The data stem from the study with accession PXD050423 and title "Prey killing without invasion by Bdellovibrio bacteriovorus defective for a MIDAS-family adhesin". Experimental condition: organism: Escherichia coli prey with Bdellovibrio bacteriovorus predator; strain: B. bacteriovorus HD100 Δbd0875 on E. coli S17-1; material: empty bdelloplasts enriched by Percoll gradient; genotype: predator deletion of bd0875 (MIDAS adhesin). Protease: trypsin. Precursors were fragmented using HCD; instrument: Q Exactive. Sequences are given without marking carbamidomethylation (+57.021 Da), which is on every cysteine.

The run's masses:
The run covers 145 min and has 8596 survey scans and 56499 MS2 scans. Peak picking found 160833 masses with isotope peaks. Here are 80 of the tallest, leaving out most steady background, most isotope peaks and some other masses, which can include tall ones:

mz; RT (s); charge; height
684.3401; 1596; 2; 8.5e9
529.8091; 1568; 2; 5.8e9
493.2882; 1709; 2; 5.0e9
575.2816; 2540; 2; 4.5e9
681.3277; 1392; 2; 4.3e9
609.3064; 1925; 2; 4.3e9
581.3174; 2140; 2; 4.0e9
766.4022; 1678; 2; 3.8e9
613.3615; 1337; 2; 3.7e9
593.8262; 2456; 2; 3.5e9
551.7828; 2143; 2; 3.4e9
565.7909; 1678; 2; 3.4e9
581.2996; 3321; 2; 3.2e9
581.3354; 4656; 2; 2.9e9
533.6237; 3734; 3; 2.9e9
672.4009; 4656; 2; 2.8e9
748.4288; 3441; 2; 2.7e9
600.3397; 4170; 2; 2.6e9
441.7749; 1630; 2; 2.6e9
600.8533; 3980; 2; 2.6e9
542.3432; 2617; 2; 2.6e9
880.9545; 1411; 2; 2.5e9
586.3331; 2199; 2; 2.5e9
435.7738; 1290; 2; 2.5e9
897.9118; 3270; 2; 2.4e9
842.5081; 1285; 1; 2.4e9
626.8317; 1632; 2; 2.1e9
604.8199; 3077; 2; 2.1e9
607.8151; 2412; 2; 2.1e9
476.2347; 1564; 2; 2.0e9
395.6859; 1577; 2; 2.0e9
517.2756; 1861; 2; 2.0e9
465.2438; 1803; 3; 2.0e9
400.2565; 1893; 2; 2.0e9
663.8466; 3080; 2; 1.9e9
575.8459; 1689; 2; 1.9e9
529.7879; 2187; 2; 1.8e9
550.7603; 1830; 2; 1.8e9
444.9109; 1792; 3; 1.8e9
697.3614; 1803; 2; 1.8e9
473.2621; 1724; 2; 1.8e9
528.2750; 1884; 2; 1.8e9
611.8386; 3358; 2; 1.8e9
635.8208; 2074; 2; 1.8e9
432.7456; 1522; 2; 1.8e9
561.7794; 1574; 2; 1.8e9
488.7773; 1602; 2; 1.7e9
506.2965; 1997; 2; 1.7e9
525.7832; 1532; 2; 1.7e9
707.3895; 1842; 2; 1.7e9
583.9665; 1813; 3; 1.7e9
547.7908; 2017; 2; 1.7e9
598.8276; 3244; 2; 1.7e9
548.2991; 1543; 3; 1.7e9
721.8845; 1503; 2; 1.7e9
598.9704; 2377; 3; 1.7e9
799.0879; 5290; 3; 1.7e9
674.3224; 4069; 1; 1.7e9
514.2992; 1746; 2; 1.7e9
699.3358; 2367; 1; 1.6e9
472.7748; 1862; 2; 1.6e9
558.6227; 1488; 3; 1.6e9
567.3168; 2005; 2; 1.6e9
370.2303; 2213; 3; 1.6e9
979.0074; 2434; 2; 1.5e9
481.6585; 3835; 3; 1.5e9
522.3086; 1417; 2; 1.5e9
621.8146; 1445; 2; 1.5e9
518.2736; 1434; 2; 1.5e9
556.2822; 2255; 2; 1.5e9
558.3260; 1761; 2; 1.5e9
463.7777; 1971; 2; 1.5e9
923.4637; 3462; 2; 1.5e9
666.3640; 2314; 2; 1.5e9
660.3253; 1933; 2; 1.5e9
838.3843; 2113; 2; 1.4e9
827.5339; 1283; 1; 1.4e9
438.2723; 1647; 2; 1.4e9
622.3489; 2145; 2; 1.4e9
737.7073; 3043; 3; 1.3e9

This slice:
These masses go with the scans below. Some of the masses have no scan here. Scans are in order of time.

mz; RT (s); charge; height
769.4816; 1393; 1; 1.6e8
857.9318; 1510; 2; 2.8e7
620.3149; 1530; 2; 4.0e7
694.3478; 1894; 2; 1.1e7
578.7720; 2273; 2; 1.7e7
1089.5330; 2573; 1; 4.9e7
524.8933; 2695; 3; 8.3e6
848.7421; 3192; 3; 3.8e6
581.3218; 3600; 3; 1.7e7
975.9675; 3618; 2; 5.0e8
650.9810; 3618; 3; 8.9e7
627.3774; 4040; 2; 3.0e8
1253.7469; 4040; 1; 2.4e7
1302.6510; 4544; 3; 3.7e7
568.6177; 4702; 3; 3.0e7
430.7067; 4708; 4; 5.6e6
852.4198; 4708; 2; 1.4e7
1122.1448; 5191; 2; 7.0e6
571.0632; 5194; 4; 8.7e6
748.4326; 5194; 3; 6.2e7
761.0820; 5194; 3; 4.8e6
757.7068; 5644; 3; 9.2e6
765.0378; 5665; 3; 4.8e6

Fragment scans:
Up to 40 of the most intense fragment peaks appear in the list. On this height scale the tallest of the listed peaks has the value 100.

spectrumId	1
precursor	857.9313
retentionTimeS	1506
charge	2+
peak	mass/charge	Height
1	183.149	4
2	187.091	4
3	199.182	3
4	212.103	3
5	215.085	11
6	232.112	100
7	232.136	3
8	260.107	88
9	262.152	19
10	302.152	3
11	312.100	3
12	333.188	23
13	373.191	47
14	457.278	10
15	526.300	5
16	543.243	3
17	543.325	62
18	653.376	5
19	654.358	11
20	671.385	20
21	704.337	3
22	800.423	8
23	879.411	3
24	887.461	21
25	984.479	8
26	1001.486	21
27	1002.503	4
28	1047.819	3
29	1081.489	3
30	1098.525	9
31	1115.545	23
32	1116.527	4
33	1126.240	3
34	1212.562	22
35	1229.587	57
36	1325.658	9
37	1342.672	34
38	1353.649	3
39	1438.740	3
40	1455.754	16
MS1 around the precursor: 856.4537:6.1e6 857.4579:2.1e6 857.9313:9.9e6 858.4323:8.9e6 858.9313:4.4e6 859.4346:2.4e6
Putative peptide: CVLLNNNSEQPIGTR
Reliability: 0.50
Competing matches: CVILNNNSEQPIGTR 0.50
These differ only by I and L, which have the same mass.
Marked peaks (best match): {"232.112": "a2", "260.107": "b2", "333.188": "y3", "373.191": "b3", "526.300": "y5-17", "543.325": "y5", "653.376": "y6-18", "654.358": "y6-17", "671.385": "y6", "800.423": "y7", "887.461": "y8", "984.479": "y9-17", "1098.525": "y10-17", "1115.545": "y10", "1212.562": "y11-17", "1229.587": "y11", "1342.672": "y12", "1438.740": "y13-17", "1455.754": "y13"}

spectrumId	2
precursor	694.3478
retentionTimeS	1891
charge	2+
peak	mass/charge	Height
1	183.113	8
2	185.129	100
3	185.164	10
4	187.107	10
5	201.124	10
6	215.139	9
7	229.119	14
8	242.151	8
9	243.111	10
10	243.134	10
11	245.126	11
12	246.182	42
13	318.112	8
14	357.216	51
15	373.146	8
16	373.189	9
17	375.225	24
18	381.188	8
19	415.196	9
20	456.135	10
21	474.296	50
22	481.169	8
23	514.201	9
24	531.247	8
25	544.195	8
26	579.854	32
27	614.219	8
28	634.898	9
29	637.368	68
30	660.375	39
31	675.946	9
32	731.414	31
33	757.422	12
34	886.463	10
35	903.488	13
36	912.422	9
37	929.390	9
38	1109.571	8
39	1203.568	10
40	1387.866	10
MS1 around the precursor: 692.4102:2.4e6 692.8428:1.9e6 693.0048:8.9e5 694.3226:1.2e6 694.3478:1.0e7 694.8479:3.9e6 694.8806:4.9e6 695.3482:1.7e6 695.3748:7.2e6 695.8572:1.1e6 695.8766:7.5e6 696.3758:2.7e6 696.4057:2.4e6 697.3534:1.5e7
Putative peptide: IAADNGDAWVEVK
Reliability: 0.99
Marked peaks: {"185.129": "b2", "201.124": "VE-28 internal", "229.119": "VE internal", "246.182": "y2", "357.216": "y3-18", "375.225": "y3", "474.296": "y4", "660.375": "y5", "731.414": "y6", "1203.568": "y11"}

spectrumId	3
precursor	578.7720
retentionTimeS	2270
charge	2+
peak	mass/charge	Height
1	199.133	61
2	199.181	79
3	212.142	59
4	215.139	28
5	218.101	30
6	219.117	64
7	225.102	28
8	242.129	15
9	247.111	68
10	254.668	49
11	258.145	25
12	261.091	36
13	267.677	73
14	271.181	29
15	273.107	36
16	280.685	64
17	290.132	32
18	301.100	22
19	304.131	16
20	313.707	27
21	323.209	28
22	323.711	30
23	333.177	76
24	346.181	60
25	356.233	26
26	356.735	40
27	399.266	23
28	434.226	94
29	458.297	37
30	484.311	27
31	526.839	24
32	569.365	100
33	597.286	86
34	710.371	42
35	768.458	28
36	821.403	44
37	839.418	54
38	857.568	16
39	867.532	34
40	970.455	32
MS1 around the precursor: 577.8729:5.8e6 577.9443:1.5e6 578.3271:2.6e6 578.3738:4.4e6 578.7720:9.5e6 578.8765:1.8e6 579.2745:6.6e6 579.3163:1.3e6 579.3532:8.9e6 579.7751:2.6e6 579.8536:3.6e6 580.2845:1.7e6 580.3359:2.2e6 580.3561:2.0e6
Putative peptide: WMEIYTGEK
Reliability: 0.99
Marked peaks: {"258.145": "y2-18", "290.132": "a2", "333.177": "y3", "434.226": "y4", "597.286": "y5", "710.371": "y6", "821.403": "y7-18", "839.418": "y7", "970.455": "y8"}

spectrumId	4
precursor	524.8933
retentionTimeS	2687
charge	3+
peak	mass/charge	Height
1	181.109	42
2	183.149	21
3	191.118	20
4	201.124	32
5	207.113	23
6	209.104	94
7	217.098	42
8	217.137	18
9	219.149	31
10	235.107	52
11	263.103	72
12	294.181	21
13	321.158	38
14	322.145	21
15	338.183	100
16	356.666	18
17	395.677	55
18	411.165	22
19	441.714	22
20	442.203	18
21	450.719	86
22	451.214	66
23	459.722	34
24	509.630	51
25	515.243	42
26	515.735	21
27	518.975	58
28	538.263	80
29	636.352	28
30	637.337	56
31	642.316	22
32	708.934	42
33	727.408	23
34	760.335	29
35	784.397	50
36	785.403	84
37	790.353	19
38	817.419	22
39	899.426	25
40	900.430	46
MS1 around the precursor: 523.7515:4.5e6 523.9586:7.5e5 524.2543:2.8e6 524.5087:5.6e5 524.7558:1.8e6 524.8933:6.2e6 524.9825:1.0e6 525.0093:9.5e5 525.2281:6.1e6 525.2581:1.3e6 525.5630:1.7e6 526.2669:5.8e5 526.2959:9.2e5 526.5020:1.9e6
Putative peptide: unknown

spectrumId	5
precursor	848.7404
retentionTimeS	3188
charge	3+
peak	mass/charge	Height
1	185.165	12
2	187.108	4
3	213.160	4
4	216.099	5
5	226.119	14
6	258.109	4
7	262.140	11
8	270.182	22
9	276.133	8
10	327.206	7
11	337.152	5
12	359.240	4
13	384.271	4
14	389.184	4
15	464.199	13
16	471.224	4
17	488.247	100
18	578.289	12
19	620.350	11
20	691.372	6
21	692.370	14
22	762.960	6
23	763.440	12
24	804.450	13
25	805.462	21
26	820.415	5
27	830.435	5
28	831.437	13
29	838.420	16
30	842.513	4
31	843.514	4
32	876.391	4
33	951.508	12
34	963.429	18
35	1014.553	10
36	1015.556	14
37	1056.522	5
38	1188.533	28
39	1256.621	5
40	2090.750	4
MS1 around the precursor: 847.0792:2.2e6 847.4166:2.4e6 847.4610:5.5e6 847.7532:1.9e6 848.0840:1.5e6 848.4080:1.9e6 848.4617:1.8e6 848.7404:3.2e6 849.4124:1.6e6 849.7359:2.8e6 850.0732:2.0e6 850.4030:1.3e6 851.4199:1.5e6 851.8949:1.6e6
Putative peptide: LVGHNVSMIFQEPQSCLDPSER via the M+1 peak
Reliability: 0.90
Marked peaks: {"185.165": "a2", "187.108": "VS internal", "213.160": "b2", "216.099": "QS internal", "226.119": "PQ internal", "258.109": "QE internal", "270.182": "b3", "276.133": "FQ internal", "471.224": "y4-17", "488.247": "y4", "620.350": "b6", "820.415": "b8-18", "838.420": "b8", "876.391": "y7", "951.508": "b9", "963.429": "y8", "1188.533": "y10"}

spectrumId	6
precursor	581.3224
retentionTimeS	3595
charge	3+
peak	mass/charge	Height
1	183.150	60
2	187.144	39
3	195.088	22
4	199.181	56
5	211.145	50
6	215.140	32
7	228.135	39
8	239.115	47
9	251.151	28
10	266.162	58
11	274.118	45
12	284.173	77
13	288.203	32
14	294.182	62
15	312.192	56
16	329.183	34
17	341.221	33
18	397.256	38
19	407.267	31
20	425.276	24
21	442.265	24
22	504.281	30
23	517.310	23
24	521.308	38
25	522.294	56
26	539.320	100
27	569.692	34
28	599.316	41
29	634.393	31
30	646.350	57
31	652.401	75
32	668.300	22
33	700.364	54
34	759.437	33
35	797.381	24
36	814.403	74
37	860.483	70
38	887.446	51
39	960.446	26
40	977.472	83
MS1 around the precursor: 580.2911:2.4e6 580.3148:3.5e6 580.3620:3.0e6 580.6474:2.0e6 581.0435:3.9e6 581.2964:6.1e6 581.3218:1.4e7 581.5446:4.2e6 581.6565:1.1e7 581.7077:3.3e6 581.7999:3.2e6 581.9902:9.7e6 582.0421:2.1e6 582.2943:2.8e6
Putative peptide: PLTINLLYNTSDLHK
Reliability: 0.99
Marked peaks: {"183.150": "a2", "187.144": "LT-28 internal", "211.145": "b2", "215.140": "LT internal", "228.135": "IN internal", "251.151": "LH internal", "266.162": "y2-18", "284.173": "y2", "294.182": "b3-18", "312.192": "b3", "329.183": "TIN internal", "341.221": "INL internal", "397.256": "y3", "407.267": "b4-18", "425.276": "b4", "442.265": "LTIN internal", "504.281": "NLLY internal", "521.308": "b5-18", "522.294": "b5-17", "539.320": "b5", "599.316": "y5", "634.393": "b6-18", "652.401": "b6", "700.364": "y6", "797.381": "y7-17", "814.403": "y7", "960.446": "y8-17", "977.472": "y8"}

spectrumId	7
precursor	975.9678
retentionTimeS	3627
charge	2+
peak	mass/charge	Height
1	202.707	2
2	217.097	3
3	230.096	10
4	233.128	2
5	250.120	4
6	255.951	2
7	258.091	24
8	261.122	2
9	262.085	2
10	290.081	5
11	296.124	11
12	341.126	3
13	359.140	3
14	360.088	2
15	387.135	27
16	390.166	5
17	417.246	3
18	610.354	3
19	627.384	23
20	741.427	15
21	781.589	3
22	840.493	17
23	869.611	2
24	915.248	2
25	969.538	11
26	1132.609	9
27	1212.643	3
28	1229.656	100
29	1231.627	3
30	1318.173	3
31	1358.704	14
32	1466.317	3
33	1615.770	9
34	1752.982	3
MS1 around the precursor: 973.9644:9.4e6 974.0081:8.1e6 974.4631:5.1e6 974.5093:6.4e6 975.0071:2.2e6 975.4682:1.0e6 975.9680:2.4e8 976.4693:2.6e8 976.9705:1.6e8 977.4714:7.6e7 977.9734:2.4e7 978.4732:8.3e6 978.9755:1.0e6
Putative peptide: FSTPCEPYEVNPILER
Reliability: 0.99
Marked peaks: {"217.097": "b2-18", "230.096": "PC-28 internal", "233.128": "PY-28 internal", "258.091": "PC internal", "261.122": "PY internal", "262.085": "CE-28 internal", "290.081": "CE internal", "341.126": "TPC-18 internal", "359.140": "TPC internal", "387.135": "PCE internal", "390.166": "EPY internal", "417.246": "y3", "610.354": "y5-17", "627.384": "y5", "741.427": "y6", "840.493": "y7", "969.538": "y8", "1132.609": "y9", "1229.656": "y10", "1358.704": "y11", "1615.770": "y13"}

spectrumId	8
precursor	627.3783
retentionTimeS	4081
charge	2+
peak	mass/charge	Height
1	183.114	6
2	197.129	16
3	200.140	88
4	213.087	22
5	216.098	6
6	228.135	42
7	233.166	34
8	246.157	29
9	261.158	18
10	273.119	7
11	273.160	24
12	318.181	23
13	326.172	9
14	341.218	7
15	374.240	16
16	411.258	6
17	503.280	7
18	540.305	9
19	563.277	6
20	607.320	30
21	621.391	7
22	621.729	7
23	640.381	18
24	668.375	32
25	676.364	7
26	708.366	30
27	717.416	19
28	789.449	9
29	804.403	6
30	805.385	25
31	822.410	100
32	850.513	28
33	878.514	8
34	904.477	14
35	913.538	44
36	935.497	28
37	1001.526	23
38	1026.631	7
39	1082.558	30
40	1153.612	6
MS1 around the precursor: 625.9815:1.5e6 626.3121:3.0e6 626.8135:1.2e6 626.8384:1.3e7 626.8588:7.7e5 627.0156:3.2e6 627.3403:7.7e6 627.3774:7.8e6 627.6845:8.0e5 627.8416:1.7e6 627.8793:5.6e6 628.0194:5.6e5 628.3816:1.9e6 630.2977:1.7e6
Putative peptide: NIIPVTLELGGK
Reliability: 0.99
Marked peaks: {"200.140": "a2", "228.135": "b2", "261.158": "y3", "341.218": "b3", "374.240": "y4", "411.258": "IPVT internal", "503.280": "y5", "540.305": "PVTLE internal", "717.416": "y7", "913.538": "y9", "1026.631": "y10"}

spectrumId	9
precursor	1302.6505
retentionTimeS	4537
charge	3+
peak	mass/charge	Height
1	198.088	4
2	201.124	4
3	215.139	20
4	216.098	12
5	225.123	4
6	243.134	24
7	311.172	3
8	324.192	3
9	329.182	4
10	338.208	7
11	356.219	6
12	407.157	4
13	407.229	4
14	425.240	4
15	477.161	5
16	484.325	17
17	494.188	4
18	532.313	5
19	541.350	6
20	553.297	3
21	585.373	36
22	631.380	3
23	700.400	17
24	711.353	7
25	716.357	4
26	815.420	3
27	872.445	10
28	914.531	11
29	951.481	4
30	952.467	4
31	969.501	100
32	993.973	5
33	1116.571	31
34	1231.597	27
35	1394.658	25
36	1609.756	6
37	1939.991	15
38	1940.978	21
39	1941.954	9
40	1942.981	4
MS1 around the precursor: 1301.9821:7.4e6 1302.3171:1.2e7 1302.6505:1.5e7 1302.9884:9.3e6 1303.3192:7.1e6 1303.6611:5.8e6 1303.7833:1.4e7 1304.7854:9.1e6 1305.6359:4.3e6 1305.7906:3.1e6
Putative peptide: VPAAKMLAM(+15.99)VLHGMQGTPYIYQGEEIGMTNPHFTR via the M+1 peak
Reliability: 0.15
Competing matches: VPAAKM(+15.99)LAMVLHGMQGTPYIYQGEEIGMTNPHFTR via the M+1 peak 0.10; VPAAKMLAMVLHGM(+15.99)QGTPYIYQGEEIGMTNPHFTR via the M+1 peak 0.10; VPAAKMLAMVLHGMQGTPYIYQGEEIGM(+15.99)TNPHFTR via the M+1 peak 0.05
The doubt is over which residue is modified.
Marked peaks (best match): {"329.182": "y5^2+", "356.219": "b7^2+", "872.445": "y7"}

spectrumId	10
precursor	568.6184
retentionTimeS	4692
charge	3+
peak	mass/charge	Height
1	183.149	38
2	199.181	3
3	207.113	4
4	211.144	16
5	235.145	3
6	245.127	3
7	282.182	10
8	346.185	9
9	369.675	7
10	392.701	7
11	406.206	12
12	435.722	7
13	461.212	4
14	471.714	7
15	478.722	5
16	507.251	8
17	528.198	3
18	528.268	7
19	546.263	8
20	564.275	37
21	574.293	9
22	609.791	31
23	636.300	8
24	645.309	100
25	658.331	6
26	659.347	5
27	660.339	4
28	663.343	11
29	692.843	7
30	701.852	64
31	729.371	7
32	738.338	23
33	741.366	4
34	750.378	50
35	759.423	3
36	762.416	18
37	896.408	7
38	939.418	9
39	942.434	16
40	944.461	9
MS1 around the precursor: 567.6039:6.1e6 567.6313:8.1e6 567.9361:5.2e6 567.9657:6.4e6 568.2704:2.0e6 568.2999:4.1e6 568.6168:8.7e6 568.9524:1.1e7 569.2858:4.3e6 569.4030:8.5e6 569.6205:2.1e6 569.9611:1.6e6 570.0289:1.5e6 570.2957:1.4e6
Putative peptide: GFPLAYVGDVVGTGSSR + a sodium ion in place of a proton (+21.982 Da) (site open)
Reliability: 0.90
Marked peaks: {"183.149": "PL-28 internal", "211.144": "PL internal", "245.127": "y2-17", "282.182": "PLA internal", "406.206": "y4", "478.722": "y10^2+", "507.251": "y5", "546.263": "y6-18", "564.275": "y6", "609.791": "y12^2+", "636.300": "y13-18^2+", "645.309": "y13^2+", "663.343": "y7", "692.843": "y14-18^2+", "701.852": "y14^2+", "741.366": "y15-18^2+", "750.378": "y15^2+", "762.416": "y8", "939.418": "y10-17", "942.434": "b9"}

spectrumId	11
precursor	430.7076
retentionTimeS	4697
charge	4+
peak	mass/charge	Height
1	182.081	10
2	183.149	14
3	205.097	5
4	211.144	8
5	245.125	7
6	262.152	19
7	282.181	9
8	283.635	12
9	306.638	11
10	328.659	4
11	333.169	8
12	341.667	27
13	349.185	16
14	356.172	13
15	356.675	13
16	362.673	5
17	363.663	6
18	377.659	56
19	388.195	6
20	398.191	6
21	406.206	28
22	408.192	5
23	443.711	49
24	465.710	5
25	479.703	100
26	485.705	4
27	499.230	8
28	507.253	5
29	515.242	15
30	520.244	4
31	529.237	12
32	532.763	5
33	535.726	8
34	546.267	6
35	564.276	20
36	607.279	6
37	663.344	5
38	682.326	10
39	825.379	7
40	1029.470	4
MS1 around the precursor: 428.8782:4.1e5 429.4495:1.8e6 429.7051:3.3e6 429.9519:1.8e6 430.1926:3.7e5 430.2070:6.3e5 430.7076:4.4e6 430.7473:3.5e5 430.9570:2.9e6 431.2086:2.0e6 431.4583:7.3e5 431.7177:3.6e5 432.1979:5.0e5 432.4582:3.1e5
Putative peptide: GFPLAYVGDVVGTGSSR with a calcium ion in place of two protons (+37.947 Da); the site is not settled
Reliability: 0.40
Marked peaks: {"205.097": "b2", "245.125": "y2-17", "262.152": "y2", "282.181": "PLA internal", "349.185": "y3", "388.195": "y4-18", "406.206": "y4", "507.253": "y5", "546.267": "y6-18", "564.276": "y6", "663.344": "y7"}

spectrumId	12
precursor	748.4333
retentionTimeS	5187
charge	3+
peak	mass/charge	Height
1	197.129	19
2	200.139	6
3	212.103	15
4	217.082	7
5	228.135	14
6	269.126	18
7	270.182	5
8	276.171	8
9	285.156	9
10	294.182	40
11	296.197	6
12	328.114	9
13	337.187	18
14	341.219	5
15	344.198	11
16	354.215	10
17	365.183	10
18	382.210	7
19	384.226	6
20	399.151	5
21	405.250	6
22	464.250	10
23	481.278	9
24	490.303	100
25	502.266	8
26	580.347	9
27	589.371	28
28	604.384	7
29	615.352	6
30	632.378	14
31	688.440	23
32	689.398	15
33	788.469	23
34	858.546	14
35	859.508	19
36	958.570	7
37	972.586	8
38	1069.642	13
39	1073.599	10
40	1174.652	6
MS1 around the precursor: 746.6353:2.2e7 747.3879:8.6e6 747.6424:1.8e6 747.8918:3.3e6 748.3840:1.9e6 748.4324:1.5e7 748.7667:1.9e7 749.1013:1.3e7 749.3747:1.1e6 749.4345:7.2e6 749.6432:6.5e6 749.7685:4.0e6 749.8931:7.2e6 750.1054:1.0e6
Putative peptide: KYINIGVAVDTPNGLVVPVFK
Reliability: 0.99
Marked peaks: {"197.129": "y3^2+", "200.139": "IN-28 internal", "212.103": "PN internal", "217.082": "DT internal", "228.135": "IN internal", "269.126": "PNG internal", "270.182": "IGV internal", "276.171": "y2-18", "285.156": "NIG internal", "294.182": "y2", "296.197": "VVP internal", "341.219": "INI internal", "344.198": "PVF internal", "382.210": "PNGL internal", "384.226": "NIGV internal", "405.250": "b3", "481.278": "PNGLV internal", "490.303": "y4", "502.266": "b4-17", "580.347": "PNGLVV internal", "589.371": "y5", "604.384": "a5", "615.352": "b5-17", "632.378": "b5", "688.440": "y6", "689.398": "b6", "788.469": "b7", "858.546": "y8", "859.508": "b8", "958.570": "b9", "972.586": "y9", "1069.642": "y10", "1073.599": "b10", "1174.652": "b11"}

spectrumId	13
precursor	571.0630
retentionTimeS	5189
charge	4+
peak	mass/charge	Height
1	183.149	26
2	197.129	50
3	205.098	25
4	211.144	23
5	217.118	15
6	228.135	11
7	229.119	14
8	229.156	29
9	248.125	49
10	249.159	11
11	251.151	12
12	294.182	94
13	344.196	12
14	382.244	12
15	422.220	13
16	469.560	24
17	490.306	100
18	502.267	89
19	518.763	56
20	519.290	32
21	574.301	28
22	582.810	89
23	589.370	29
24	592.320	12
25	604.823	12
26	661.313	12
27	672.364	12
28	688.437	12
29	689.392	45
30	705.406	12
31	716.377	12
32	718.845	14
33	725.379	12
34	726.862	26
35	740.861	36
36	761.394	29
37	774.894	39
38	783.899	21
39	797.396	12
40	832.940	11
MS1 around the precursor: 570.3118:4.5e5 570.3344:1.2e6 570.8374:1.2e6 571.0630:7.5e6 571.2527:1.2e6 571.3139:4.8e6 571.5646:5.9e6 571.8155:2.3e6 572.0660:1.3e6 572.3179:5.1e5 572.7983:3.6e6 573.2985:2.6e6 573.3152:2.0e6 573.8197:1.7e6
Putative peptide: KYINIGVAVDTPNGLVVPVFK with a calcium ion in place of two protons (+37.947 Da); the site is not settled
Reliability: 0.40
Marked peaks: {"197.129": "y3^2+", "228.135": "IN internal", "294.182": "y2", "344.196": "PVF internal", "490.306": "y4", "502.267": "b4-17", "519.290": "b4", "589.370": "y5", "672.364": "b6-17", "688.437": "y6", "689.392": "b6", "740.861": "b14^2+", "797.396": "b15^2+"}

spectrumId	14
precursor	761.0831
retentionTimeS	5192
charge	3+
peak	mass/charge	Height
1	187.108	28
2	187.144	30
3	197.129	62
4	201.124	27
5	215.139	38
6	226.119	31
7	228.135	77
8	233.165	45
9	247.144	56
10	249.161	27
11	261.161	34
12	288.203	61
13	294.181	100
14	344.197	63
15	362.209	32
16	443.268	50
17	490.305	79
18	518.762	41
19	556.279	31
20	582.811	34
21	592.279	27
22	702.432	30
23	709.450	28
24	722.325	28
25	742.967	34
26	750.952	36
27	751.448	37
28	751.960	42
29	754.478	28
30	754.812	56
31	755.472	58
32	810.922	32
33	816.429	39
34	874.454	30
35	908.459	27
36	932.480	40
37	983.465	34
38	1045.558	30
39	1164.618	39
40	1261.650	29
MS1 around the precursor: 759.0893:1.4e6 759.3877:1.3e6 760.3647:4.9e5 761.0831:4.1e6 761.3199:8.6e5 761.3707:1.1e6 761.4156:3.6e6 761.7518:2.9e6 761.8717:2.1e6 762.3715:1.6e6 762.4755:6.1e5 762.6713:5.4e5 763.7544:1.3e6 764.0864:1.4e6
Putative peptide: KYINIGVAVDTPNGLVVPVFK with a calcium ion in place of two protons (+37.947 Da) (unlocalised)
Reliability: 0.35
Marked peaks: {"197.129": "y3^2+", "294.181": "y2", "490.305": "y4", "556.279": "b10^2+", "816.429": "y16-18^2+"}

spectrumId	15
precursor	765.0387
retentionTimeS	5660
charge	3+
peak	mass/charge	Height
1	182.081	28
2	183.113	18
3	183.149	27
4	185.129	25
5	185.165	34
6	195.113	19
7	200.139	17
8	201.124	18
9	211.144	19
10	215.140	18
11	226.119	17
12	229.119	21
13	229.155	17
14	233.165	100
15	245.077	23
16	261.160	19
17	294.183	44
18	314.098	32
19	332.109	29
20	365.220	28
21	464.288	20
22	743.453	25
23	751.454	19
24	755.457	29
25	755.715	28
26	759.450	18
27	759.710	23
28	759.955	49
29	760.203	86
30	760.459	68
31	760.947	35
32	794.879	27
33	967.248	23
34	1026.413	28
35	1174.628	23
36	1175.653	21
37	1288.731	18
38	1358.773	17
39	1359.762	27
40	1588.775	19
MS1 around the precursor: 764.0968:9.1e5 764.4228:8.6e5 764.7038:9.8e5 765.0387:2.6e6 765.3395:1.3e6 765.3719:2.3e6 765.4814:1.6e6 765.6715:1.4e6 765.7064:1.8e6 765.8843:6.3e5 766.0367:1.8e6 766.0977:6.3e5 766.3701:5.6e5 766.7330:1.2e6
Putative peptide: FLDESLPLENGSYQDVVAFK, carrying a sodium ion in place of a proton (+21.982 Da) at an undetermined site
Reliability: 0.40
Marked peaks: {"183.113": "y3^2+", "233.165": "a2", "261.160": "b2", "294.183": "y2", "314.098": "DES-18 internal", "332.109": "DES internal", "365.220": "y3", "464.288": "y4", "794.879": "y14^2+", "1588.775": "y14"}

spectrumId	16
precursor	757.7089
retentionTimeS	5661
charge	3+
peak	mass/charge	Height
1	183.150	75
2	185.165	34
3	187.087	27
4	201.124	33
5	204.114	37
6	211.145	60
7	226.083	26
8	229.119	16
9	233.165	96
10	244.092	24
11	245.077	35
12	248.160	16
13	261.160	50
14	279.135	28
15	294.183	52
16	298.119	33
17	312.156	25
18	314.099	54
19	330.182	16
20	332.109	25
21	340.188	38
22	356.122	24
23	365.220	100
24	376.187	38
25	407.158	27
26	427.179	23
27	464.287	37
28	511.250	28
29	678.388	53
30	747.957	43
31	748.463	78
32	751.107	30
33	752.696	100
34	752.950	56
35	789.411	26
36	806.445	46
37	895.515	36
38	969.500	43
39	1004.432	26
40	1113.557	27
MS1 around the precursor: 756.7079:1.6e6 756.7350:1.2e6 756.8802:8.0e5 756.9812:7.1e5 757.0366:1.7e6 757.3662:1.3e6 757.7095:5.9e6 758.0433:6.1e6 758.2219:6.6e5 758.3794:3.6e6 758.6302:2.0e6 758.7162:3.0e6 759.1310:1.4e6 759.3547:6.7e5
Putative peptide: FLDESLPLENGSYQDVVAFK
Reliability: 0.90
Marked peaks: {"233.165": "a2", "261.160": "b2", "294.183": "y2", "314.099": "DES-18 internal", "332.109": "DES internal", "340.188": "PLE internal", "365.220": "y3", "376.187": "b3", "407.158": "YQD internal", "464.287": "y4", "511.250": "PLENG internal", "678.388": "y6", "789.411": "y7-17", "806.445": "y7", "969.500": "y8", "1113.557": "y10"}

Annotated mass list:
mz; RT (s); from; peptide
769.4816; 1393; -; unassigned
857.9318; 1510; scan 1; CVLLNNNSEQPIGTR (I or L uncertain)
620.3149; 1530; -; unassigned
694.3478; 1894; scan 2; IAADNGDAWVEVK
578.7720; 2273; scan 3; WMEIYTGEK
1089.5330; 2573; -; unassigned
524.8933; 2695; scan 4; unassigned
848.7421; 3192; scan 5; LVGHNVSMIFQEPQSCLDPSER via the M+1 peak
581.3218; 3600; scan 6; PLTINLLYNTSDLHK
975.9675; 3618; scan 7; FSTPCEPYEVNPILER
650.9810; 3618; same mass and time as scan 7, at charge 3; FSTPCEPYEVNPILER
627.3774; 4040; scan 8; NIIPVTLELGGK
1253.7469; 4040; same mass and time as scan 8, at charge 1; NIIPVTLELGGK
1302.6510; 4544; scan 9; VPAAKMLAM(+15.99)VLHGMQGTPYIYQGEEIGMTNPHFTR via the M+1 peak (only a guess)
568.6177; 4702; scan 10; GFPLAYVGDVVGTGSSR, carrying a sodium ion in place of a proton (+21.982 Da) at an undetermined site
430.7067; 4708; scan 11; GFPLAYVGDVVGTGSSR, carrying a calcium ion in place of two protons (+37.947 Da) at an undetermined site (only a guess)
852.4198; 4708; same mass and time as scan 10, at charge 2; GFPLAYVGDVVGTGSSR with a sodium ion in place of a proton (+21.982 Da) (unlocalised)
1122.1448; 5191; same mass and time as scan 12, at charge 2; KYINIGVAVDTPNGLVVPVFK
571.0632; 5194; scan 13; KYINIGVAVDTPNGLVVPVFK with a calcium ion in place of two protons (+37.947 Da) (unlocalised) (only a guess)
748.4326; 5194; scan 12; KYINIGVAVDTPNGLVVPVFK
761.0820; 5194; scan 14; KYINIGVAVDTPNGLVVPVFK and a calcium ion in place of two protons (+37.947 Da), position not fixed by the fragments (only a guess)
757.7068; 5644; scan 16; FLDESLPLENGSYQDVVAFK
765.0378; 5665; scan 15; FLDESLPLENGSYQDVVAFK, carrying a sodium ion in place of a proton (+21.982 Da) at an undetermined site (only a guess)